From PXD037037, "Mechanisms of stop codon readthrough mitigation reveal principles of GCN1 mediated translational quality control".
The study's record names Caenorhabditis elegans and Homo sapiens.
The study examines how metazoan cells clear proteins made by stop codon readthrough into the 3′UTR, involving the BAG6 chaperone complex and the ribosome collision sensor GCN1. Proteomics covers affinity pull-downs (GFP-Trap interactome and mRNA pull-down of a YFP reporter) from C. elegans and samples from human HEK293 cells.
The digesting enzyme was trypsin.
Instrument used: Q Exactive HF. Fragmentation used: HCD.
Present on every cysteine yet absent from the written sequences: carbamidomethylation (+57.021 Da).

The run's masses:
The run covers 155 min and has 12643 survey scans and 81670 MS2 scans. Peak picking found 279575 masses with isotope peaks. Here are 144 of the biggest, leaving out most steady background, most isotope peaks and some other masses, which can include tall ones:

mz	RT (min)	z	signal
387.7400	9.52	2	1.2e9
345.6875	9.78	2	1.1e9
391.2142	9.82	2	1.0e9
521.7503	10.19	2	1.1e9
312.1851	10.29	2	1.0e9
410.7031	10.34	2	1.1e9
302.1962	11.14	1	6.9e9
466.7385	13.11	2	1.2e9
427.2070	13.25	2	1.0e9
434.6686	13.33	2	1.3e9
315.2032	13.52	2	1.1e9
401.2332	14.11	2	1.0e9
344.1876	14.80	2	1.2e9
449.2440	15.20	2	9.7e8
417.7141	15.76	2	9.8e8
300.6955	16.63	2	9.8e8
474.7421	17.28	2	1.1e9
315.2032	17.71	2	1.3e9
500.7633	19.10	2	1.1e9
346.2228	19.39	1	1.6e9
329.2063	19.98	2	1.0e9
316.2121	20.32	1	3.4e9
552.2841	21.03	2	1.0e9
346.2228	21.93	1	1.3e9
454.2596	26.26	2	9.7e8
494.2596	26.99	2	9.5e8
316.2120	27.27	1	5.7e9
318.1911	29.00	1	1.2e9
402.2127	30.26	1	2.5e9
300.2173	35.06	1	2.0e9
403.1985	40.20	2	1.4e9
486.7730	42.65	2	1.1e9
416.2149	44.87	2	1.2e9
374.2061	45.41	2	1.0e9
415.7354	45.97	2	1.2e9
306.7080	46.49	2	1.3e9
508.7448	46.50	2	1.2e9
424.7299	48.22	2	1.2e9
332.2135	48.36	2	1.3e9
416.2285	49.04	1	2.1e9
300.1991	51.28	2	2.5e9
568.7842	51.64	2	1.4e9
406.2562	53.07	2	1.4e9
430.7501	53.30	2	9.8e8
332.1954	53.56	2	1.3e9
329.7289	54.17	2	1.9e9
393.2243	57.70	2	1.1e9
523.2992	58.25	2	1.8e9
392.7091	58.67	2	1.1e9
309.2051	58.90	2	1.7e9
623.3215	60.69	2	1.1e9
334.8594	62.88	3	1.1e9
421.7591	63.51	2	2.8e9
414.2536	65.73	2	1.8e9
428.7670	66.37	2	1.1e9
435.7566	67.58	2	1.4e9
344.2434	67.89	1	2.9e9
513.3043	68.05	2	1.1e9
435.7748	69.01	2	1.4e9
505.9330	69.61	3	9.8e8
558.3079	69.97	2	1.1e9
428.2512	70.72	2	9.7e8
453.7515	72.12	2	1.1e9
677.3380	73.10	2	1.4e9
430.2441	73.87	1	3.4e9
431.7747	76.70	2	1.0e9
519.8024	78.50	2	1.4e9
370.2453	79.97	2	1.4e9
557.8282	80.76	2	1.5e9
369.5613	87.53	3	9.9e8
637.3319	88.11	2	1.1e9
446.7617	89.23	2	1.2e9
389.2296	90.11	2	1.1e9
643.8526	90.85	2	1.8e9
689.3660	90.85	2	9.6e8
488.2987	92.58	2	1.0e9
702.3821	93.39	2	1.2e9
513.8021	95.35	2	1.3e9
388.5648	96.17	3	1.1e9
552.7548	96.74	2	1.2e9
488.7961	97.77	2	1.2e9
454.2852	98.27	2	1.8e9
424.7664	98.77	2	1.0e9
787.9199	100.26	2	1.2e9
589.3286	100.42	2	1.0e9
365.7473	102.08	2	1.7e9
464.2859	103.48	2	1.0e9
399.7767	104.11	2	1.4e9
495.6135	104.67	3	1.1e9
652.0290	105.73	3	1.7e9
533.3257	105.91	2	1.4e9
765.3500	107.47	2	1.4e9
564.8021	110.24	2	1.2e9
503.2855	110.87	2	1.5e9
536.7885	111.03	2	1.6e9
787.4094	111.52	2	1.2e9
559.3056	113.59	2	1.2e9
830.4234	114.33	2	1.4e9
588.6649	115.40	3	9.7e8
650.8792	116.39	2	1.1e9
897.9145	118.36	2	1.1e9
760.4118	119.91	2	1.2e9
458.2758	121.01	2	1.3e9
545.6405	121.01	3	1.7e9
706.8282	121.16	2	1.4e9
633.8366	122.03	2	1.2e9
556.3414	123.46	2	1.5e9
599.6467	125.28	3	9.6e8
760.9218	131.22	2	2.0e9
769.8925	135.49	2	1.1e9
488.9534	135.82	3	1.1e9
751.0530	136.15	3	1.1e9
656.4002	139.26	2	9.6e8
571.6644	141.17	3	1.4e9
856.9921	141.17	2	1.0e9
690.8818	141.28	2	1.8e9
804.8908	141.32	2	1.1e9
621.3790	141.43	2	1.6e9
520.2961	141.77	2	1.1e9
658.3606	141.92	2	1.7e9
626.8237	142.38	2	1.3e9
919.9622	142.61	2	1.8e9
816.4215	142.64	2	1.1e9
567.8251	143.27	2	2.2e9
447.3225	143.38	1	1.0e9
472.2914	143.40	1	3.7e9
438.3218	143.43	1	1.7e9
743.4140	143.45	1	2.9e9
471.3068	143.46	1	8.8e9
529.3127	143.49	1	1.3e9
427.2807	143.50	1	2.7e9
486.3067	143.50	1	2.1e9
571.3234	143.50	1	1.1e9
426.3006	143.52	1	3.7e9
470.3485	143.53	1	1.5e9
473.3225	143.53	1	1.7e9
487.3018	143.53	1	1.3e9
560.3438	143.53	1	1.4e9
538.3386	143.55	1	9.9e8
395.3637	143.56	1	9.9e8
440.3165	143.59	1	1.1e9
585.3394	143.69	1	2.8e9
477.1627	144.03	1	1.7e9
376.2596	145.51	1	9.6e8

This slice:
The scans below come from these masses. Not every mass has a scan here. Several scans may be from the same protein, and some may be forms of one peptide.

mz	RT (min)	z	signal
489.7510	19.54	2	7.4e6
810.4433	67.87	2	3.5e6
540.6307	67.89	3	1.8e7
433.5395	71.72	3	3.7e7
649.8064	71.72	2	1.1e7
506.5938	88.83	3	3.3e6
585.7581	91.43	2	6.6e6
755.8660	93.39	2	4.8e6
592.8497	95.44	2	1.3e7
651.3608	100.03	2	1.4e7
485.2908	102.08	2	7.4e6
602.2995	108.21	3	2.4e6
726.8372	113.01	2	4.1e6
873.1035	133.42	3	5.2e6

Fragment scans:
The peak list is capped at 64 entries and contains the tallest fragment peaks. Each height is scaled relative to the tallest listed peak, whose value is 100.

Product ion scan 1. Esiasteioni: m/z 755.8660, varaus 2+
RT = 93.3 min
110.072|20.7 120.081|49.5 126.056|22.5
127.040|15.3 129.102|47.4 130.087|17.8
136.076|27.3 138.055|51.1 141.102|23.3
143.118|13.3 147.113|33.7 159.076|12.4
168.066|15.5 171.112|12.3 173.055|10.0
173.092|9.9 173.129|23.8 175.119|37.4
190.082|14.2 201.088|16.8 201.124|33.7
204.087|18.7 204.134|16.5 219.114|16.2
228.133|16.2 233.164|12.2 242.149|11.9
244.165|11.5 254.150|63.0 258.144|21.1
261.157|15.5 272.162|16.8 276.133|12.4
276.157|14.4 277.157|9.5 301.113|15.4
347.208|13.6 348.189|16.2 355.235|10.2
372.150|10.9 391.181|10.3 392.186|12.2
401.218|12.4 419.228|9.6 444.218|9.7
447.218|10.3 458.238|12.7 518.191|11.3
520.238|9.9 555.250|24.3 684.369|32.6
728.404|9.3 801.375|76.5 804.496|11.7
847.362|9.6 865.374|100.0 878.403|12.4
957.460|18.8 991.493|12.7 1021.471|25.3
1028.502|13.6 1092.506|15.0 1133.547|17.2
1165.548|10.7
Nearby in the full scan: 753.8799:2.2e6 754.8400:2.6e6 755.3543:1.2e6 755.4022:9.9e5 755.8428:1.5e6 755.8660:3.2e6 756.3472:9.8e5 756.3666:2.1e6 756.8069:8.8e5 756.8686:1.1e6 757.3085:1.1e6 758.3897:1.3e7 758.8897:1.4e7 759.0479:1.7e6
Interpreted peaks:
y1 +K	147.11
y2 +N	261.16
y3 +S	348.19
y5 +GD	520.24
y8 +PTM[+15.9949]	865.37
y10 +GV	1021.47
y11 +A	1092.51
b2 +AS	159.08
b3 +L	272.16
b4 +F	419.23
b10	991.49
y1-H2O	129.10
y1-NH3	130.09
y8-CH4SO	801.38
y8-H2O	847.36
y11-CH4SO	1028.50
b3-H2O	254.15
b4-H2O	401.22
a3	244.17
AGV internal	228.13
FAG internal	276.13
PTM[+15.9949]GD internal	518.19
immonium F	120.08
Peptide: ASLFAGVPTM[+15.9949]GDSNK (very likely); ASLFAGVP[+15.9949]TMGDSNK (long shot)
Source protein: Surfeit locus protein 4 homolog (sft-4, Q18864)

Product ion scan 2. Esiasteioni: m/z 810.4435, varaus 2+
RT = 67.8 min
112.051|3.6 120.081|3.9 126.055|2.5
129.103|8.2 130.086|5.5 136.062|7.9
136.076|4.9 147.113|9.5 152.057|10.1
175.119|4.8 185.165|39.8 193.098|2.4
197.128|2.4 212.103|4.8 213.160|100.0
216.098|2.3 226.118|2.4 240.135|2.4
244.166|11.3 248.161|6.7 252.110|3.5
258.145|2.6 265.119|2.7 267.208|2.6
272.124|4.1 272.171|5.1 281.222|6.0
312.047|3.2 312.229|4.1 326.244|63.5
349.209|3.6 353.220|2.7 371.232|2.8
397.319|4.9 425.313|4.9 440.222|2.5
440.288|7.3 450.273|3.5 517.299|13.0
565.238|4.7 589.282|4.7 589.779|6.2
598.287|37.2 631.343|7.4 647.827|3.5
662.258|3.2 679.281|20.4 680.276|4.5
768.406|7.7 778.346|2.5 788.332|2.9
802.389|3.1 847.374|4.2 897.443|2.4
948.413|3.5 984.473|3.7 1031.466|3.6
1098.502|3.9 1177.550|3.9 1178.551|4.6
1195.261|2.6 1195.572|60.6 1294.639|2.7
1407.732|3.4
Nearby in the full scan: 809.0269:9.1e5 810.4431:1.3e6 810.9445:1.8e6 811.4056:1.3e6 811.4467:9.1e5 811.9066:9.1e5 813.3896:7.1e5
Interpreted peaks:
y1 +K	147.11
y2 +T	248.16
y3 +T	349.21
y5 +PA	517.30
y6 +N	631.34
y7 +H	768.41
y8 +E	897.44
y9 +S	984.47
y11 +PN	1195.57
y11++	598.29
y12 +V	1294.64
y12++	647.83
y13 +L	1407.73
b2 +LV	213.16
b3 +L	326.24
b4 +V	425.31
y1-H2O	129.10
y1-NH3	130.09
y8-H2O++	440.22
y11-H2O	1177.55
y11-NH3	1178.55
y11-H2O++	589.28
y11-NH3++	589.78
a2	185.17
a4	397.32
VP internal	197.13
PN internal	212.10
HN internal	252.11
VLV internal	312.23
PNSEH internal	565.24
PNSEHN internal	679.28
Peptide: LVLVPNSEHNPATTK (near certain)
Source protein: Mitochondrial import inner membrane translocase subunit Tim29 (CELE_R04F11.5, Q8WQD7)

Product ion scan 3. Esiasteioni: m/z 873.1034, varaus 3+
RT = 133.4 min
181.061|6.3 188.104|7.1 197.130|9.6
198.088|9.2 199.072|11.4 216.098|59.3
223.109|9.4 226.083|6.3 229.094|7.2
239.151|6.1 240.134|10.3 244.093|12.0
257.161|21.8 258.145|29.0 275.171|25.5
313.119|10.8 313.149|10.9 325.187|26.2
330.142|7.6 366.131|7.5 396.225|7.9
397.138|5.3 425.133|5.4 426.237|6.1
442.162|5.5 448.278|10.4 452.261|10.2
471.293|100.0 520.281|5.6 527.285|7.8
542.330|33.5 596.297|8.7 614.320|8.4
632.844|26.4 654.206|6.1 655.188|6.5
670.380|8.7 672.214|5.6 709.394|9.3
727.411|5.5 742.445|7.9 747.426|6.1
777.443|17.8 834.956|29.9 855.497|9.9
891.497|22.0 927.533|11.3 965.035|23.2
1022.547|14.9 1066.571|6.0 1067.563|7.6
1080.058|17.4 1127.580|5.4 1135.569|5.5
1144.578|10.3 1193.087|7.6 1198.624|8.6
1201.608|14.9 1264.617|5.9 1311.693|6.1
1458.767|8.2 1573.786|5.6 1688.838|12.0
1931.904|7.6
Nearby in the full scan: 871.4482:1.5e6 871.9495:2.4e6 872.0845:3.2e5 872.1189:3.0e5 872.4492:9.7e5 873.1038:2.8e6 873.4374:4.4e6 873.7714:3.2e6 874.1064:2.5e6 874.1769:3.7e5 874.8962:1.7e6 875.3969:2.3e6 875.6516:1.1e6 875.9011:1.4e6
Interpreted peaks:
y2 +QK	275.17
y4 +PV	471.29
y5 +A	542.33
y7 +SI	742.45
y9 +GQ	927.53
y12++ +RQQ	670.38
y14++ +TL	777.44
y15++ +D	834.96
y16++ +L	891.50
y17++ +F	965.04
y18++ +D	1022.55
y19++ +D	1080.06
y20++ +E	1144.58
y21++ +N	1201.61
b2 +TN	216.10
b3 +N	330.14
y2-H2O	257.16
y2-NH3	258.15
y20-H2O++	1135.57
y21-NH3++	1193.09
b2-H2O	198.09
b2-NH3	199.07
b4-NH3	442.16
b6-NH3	672.21
a2	188.10
PV internal	197.13
NE-H2O internal	226.08
NN internal	229.09
NE internal	244.09
PVQ internal	325.19
APVQ internal	396.23
Peptide: TNNEDDFLDTLRQQGQSIAPVQK (near certain)
Source protein: Probable coatomer subunit delta (copd-1, Q09236)

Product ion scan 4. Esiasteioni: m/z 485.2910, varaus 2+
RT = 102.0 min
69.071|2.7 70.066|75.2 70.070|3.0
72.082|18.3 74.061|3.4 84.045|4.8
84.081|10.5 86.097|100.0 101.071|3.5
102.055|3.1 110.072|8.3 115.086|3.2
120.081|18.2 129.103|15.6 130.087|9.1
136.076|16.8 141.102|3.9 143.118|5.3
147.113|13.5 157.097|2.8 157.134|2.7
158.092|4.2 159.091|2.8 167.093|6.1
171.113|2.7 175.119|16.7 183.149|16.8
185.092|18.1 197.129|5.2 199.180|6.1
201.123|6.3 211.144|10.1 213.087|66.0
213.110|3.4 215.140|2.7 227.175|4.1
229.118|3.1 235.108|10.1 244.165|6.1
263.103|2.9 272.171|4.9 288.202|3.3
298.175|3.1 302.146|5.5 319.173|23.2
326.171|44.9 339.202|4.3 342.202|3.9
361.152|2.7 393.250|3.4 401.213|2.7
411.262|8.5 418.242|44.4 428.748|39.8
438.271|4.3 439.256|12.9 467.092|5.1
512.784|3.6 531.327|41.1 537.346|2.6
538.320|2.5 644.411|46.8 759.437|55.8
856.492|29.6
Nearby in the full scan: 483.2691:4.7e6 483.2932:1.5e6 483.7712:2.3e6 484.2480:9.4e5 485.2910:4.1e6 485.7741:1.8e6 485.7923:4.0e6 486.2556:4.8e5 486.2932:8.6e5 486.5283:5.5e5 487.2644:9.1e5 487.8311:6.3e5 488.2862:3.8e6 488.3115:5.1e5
Interpreted peaks:
y1 +R	175.12
y3 +GS	319.17
y4 +V	418.24
y5 +L	531.33
y6 +L	644.41
y7 +D	759.44
y8 +P	856.49
y8++	428.75
b2 +IP	211.14
b3 +D	326.17
b4 +L	439.26
y1-NH3	158.09
y3-NH3	302.15
y4-NH3	401.21
a2	183.15
a3	298.18
a4	411.26
VG-CO internal	129.10
VG internal	157.10
PD-CO internal	185.09
LL-CO internal	199.18
DL-CO internal	201.12
PD internal	213.09
LL internal	227.18
DL internal	229.12
DLL internal	342.20
PDLLV internal	538.32
immonium P	70.07
immonium V	72.08
immonium L/I	86.10
Peptide: IPDLLVGSR (near certain)
Source protein: ELRR (Extracellular Leucine-Rich Repeat) ONly (lron-9, O02329)

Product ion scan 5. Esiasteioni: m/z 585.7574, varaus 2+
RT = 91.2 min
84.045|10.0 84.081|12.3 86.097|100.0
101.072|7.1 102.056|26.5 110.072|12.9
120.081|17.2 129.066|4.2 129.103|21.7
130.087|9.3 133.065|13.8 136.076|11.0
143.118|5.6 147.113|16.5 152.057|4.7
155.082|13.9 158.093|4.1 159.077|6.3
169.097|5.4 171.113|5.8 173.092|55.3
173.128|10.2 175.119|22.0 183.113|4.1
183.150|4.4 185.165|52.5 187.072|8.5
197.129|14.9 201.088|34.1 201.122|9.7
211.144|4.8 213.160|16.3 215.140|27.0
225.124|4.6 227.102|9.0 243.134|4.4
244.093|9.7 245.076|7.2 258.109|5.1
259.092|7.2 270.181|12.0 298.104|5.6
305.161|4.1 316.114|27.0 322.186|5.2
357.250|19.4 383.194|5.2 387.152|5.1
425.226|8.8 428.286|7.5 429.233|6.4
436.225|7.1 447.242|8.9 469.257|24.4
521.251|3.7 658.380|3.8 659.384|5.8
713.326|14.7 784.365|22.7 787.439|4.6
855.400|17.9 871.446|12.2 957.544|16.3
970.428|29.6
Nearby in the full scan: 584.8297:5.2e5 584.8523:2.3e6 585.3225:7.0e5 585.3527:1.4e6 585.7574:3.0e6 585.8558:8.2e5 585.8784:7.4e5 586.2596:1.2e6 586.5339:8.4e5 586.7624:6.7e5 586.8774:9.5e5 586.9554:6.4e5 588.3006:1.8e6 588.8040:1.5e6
Interpreted peaks:
y1 +R	175.12
y2 +F	322.19
y3 +F	469.26
y5 +ED	713.33
y6 +A	784.37
y7 +A	855.40
y8 +D	970.43
b2 +AE	201.09
b3 +D	316.11
b4 +A	387.15
y1-NH3	158.09
y2-NH3	305.16
b3-H2O	298.10
a2	173.09
DAA internal	258.11
immonium E-H2O	84.05
immonium E	102.06
immonium F	120.08
Peptide: AEDAAEDFFR (near certain)
Source protein: Surfeit locus protein 4 homolog (sft-4, Q18864)

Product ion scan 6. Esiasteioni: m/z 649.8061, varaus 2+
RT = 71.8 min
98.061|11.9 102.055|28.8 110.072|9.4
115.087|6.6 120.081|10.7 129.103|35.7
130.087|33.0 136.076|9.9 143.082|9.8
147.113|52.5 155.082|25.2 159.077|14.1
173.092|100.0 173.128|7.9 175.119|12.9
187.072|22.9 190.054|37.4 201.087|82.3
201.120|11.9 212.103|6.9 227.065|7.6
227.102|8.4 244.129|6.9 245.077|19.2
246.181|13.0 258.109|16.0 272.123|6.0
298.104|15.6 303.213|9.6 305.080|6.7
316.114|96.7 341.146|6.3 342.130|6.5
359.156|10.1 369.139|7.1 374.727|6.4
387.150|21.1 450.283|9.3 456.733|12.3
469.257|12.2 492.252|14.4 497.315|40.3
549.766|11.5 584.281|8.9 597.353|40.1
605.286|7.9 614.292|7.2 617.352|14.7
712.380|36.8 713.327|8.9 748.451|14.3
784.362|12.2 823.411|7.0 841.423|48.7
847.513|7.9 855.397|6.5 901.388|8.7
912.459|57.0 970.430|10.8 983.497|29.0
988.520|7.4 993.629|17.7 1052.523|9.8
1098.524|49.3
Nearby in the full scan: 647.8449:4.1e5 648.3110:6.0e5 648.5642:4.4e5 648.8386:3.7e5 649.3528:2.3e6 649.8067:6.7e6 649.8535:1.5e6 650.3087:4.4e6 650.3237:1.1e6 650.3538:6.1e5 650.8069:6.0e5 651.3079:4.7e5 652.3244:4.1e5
Relative to scan 5, the neutral mass is about 128.10 Da heavier. Shared peaks include scan 5's b2, b3 and b4. Moved by the same mass: that scan's y1 to 303.21 (y2 here), y2 to 450.28 (y3 here), y3 to 597.35 (y4 here), y5 to 841.42 (y6 here), y6 to 912.46 (y7 here).
Interpreted peaks:
y1 +K	147.11
y2 +R	303.21
y3 +F	450.28
y4 +F	597.35
y5 +D	712.38
y6 +E	841.42
y7 +A	912.46
y7++	456.73
y8 +A	983.50
y8++	492.25
y9 +D	1098.52
y9++	549.77
y10++ +E	614.29
b2 +AE	201.09
b3 +D	316.11
b4 +A	387.15
y1-H2O	129.10
y1-NH3	130.09
y6-H2O	823.41
y10-H2O++	605.29
b3-H2O	298.10
b4-H2O	369.14
a2	173.09
a4	359.16
AA-CO internal	115.09
AA internal	143.08
DA-CO internal	159.08
DA internal	187.07
ED-H2O internal	227.07
ED internal	245.08
DAA internal	258.11
AAE internal	272.12
immonium E	102.06
immonium F	120.08
Peptide: AEDAAEDFFRK (near certain)
Source protein: Surfeit locus protein 4 homolog (sft-4, Q18864)

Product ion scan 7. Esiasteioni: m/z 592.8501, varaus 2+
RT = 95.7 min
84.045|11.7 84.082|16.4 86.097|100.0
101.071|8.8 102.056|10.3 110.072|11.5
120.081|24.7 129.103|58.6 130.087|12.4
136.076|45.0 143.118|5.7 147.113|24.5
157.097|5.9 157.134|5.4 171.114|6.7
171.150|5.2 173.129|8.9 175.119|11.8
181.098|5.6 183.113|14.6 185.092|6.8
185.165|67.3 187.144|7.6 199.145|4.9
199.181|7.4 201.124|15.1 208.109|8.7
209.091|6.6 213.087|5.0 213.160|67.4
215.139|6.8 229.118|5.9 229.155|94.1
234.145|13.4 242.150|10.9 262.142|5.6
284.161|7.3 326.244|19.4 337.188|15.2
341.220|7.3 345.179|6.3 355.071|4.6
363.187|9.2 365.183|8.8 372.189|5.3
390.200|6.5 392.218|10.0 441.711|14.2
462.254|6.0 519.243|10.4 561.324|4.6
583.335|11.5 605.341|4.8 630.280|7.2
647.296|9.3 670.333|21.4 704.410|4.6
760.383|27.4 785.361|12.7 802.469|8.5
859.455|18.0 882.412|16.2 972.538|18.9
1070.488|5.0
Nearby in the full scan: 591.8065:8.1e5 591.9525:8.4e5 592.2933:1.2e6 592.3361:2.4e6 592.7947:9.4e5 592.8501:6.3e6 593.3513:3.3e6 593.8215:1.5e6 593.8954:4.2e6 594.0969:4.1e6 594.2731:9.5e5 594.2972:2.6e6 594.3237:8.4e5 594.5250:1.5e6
Interpreted peaks:
y1 +K	147.11
y2 +D	262.14
y3 +Q	390.20
y4 +E	519.24
y5 +Q	647.30
y6 +L	760.38
y7 +V	859.46
y8 +L	972.54
b2 +VL	213.16
b3 +L	326.24
y1-H2O	129.10
y1-NH3	130.09
y3-H2O	372.19
y5-NH3	630.28
a2	185.17
VLQ internal	341.22
immonium E-H2O	84.05
immonium K-NH3	84.08
immonium L/I	86.10
immonium Q	101.07
immonium E	102.06
Peptide: VLLVLQEQDK (near certain)
Source protein: Glutathione S-transferase kappa 1 (gstk-1, Q09652)

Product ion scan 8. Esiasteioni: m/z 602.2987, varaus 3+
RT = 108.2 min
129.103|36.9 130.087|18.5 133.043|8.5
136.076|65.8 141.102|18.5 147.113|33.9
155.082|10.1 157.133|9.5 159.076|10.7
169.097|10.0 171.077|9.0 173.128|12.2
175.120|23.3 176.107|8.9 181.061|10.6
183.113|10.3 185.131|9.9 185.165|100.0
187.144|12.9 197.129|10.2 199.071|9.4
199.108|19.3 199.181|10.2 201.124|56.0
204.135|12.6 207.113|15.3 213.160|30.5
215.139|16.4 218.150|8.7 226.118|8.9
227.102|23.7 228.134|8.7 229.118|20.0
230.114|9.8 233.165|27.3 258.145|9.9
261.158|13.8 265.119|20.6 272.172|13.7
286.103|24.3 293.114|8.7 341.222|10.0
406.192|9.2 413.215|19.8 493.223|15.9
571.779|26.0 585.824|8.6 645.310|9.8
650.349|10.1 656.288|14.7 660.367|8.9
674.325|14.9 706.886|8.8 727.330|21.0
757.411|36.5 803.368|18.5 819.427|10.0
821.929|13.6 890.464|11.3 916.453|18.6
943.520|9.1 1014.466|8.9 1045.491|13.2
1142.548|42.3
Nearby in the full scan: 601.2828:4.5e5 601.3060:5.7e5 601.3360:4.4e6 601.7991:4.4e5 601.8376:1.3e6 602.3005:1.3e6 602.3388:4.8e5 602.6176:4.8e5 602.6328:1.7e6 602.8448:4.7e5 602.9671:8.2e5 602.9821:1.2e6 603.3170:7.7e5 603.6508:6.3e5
Interpreted peaks:
y1 +K	147.11
y3 +HE	413.22
y3++	207.11
y5 +NF	674.33
y6 +E	803.37
y7 +I	916.45
y8 +E	1045.49
y9 +P	1142.55
y9++	571.78
y10++ +F	645.31
b2 +LV	213.16
y1-H2O	129.10
y1-NH3	130.09
y2-H2O	258.15
a2	185.17
Peptide: LVESSFPEIENFHEK (near certain)
Source protein: CHK kinase-like domain-containing protein (CELE_H06H21.8, Q7YXH1)

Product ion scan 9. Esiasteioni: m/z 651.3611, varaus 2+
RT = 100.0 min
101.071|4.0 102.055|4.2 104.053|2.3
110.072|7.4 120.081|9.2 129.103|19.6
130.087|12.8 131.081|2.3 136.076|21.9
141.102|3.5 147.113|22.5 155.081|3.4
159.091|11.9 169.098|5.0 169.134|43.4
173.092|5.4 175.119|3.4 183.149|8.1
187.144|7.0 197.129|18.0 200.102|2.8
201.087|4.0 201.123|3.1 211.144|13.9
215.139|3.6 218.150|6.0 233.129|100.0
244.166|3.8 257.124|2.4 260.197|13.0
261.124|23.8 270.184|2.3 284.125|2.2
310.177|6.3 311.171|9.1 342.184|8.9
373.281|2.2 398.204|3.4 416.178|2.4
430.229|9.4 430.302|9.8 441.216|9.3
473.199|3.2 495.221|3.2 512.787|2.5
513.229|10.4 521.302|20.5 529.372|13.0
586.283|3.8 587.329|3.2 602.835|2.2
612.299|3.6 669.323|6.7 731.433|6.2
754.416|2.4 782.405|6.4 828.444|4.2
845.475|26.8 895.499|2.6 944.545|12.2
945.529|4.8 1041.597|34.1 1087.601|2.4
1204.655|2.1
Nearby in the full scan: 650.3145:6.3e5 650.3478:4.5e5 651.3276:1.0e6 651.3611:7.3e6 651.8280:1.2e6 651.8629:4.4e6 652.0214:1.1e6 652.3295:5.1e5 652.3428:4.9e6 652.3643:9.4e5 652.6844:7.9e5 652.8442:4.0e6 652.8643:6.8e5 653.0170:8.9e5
Interpreted peaks:
y1 +K	147.11
y2 +L	260.20
y3 +I	373.28
y4 +G	430.30
y5 +V	529.37
y7 +SD	731.43
y8 +N	845.48
y9 +V	944.55
y10 +P	1041.60
y10++	521.30
y11 +Y	1204.66
y11++	602.84
b2 +PY	261.12
y1-H2O	129.10
y1-NH3	130.09
y8-NH3	828.44
y10-NH3++	512.79
a2	233.13
PV-CO internal	169.13
PV internal	197.13
VGI internal	270.18
PVN internal	311.17
PVNS internal	398.20
VNSD internal	416.18
PVNSD internal	513.23
PVNSDV internal	612.30
immonium Y	136.08
Peptide: PYPVNSDVGILK (near certain)
Source protein: Probable coatomer subunit delta (copd-1, Q09236)

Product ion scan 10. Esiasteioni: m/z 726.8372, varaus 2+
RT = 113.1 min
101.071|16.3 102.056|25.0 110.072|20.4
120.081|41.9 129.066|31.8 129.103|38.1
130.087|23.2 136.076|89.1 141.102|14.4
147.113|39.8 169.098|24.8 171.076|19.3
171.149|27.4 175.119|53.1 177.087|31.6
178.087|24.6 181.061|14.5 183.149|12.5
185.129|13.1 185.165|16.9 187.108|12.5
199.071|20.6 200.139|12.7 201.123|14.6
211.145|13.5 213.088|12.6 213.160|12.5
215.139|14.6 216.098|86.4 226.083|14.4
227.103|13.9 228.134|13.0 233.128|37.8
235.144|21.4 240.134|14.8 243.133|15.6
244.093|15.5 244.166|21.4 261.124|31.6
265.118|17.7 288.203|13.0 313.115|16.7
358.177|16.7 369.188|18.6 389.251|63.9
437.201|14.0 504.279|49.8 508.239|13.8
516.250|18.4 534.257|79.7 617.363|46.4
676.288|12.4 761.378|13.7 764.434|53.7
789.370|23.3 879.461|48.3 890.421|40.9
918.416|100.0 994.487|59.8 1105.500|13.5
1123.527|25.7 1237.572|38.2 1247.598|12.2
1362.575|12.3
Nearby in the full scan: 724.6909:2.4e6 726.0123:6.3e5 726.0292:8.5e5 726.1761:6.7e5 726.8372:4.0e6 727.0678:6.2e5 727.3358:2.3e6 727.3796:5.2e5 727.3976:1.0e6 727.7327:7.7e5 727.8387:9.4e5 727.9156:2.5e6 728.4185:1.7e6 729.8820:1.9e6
Interpreted peaks:
y1 +R	175.12
y2 +L	288.20
y3 +T	389.25
y4 +D	504.28
y5 +L	617.36
y6 +F	764.43
y7 +D	879.46
y8 +D	994.49
y9 +E	1123.53
y10 +N	1237.57
b2 +TN	216.10
b2-NH3	199.07
b3-NH3	313.12
immonium E	102.06
immonium F	120.08
Peptide: TNNEDDFLDTLR (near certain)
Source protein: Probable coatomer subunit delta (copd-1, Q09236)

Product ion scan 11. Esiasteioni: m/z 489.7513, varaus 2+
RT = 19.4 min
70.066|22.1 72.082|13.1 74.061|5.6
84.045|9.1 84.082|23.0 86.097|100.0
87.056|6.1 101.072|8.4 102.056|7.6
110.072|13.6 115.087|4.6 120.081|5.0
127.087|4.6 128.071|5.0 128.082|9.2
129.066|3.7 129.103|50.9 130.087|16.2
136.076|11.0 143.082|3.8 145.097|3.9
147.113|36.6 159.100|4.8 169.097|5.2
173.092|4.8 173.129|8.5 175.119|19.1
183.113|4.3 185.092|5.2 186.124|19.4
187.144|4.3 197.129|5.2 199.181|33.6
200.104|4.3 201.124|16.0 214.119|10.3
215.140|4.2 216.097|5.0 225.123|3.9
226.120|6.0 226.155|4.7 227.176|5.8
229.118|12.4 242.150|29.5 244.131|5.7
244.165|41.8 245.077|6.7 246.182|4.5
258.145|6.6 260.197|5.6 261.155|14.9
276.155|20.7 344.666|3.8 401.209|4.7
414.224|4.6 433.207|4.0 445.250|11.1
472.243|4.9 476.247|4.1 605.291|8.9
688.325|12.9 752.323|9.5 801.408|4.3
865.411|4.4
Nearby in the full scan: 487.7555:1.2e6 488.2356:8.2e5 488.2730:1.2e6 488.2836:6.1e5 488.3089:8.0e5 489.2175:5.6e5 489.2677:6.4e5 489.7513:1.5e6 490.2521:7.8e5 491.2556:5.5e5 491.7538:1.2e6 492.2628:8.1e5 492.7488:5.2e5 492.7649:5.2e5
Interpreted peaks:
y1 +K	147.11
y2 +N	261.16
y4 +NT	476.25
y5 +E	605.29
y6 +M[+15.9949]	752.32
y7 +L	865.41
y7++	433.21
b2 +IL	227.18
y1-H2O	129.10
y1-NH3	130.09
y2-NH3	244.13
y6-CH4SO	688.33
y7-CH4SO	801.41
y7-CH4SO++	401.21
a2	199.18
immonium T	74.06
immonium E-H2O	84.05
immonium K-NH3	84.08
immonium L/I	86.10
immonium N	87.06
immonium E	102.06
Peptide: ILM[+15.9949]ENTNK (near certain)
Source protein: Glutathione S-transferase kappa 1 (gstk-1, Q09652)

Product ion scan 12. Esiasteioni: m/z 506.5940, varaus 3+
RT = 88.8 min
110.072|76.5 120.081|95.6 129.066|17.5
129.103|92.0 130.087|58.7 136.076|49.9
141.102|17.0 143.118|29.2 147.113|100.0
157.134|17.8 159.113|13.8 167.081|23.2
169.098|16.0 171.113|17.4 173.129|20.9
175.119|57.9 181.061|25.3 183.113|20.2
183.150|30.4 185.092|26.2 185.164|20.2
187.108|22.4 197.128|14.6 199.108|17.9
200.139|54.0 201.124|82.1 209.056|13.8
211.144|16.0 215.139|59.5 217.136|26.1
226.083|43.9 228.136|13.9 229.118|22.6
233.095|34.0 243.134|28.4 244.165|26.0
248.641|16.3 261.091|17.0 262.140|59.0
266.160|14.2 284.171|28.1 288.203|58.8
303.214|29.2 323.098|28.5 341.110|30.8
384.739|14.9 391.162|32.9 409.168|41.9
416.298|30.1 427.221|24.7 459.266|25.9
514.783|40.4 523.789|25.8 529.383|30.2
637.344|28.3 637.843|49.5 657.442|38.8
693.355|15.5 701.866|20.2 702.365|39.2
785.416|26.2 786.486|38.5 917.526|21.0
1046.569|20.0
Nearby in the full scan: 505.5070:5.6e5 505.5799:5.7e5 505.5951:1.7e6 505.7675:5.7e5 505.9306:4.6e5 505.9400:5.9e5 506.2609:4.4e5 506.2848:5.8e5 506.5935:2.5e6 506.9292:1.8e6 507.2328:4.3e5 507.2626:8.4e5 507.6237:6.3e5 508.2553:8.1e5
Interpreted peaks:
y1 +K	147.11
y2 +R	303.21
y3 +I	416.30
y4 +L	529.38
y5 +Q	657.44
y6 +E	786.49
y7 +M	917.53
y7++	459.27
y8 +E	1046.57
y8++	523.79
y10++ +DI	637.84
y1-H2O	129.10
y1-NH3	130.09
y3-NH3++	200.14
y6-H2O++	384.74
y8-H2O++	514.78
b2-H2O	226.08
b3-H2O	341.11
Peptide: ENDIEMEQLIRK (near certain)
Source protein: Enoyl-CoA Hydratase (ech-8, O17761)

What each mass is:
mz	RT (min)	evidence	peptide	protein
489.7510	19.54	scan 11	ILM[+15.9949]ENTNK	gstk-1
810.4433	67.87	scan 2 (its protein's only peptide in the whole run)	LVLVPNSEHNPATTK	Mitochondrial import inner membrane translocase subunit Tim29 (Q8WQD7) (rests on one peptide)
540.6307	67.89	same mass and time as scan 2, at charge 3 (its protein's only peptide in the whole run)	LVLVPNSEHNPATTK	Mitochondrial import inner membrane translocase subunit Tim29 (Q8WQD7) (rests on one peptide)
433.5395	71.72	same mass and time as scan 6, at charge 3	AEDAAEDFFRK	sft-4
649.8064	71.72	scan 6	AEDAAEDFFRK	sft-4
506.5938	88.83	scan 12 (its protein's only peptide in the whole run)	ENDIEMEQLIRK	ech-8 (rests on one peptide)
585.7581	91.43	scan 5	AEDAAEDFFR	sft-4
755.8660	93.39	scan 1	ASLFAGVPTM[+15.9949]GDSNK (site uncertain)	sft-4
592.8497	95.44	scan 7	VLLVLQEQDK	gstk-1
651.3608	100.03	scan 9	PYPVNSDVGILK	copd-1
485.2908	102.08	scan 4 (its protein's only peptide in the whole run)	IPDLLVGSR	lron-9 (rests on one peptide)
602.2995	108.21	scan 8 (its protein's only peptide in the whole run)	LVESSFPEIENFHEK	CHK kinase-like domain-containing protein (Q7YXH1) (rests on one peptide)
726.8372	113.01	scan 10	TNNEDDFLDTLR	copd-1
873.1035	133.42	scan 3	TNNEDDFLDTLRQQGQSIAPVQK	copd-1

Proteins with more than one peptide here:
- Scans 1, 5 and 6: 3 peptides of Surfeit locus protein 4 homolog (sft-4, Q18864). These scans cover residues 17-27 and 146-160 of its 277 residues.
- Scans 3, 9 and 10: 3 peptides of Probable coatomer subunit delta (copd-1, Q09236). These scans cover residues 232-254 and 357-368 of its 515 residues.
- Scans 7 and 11: 2 peptides of Glutathione S-transferase kappa 1 (gstk-1, Q09652). These scans cover residues 102-111 and 165-172 of its 226 residues.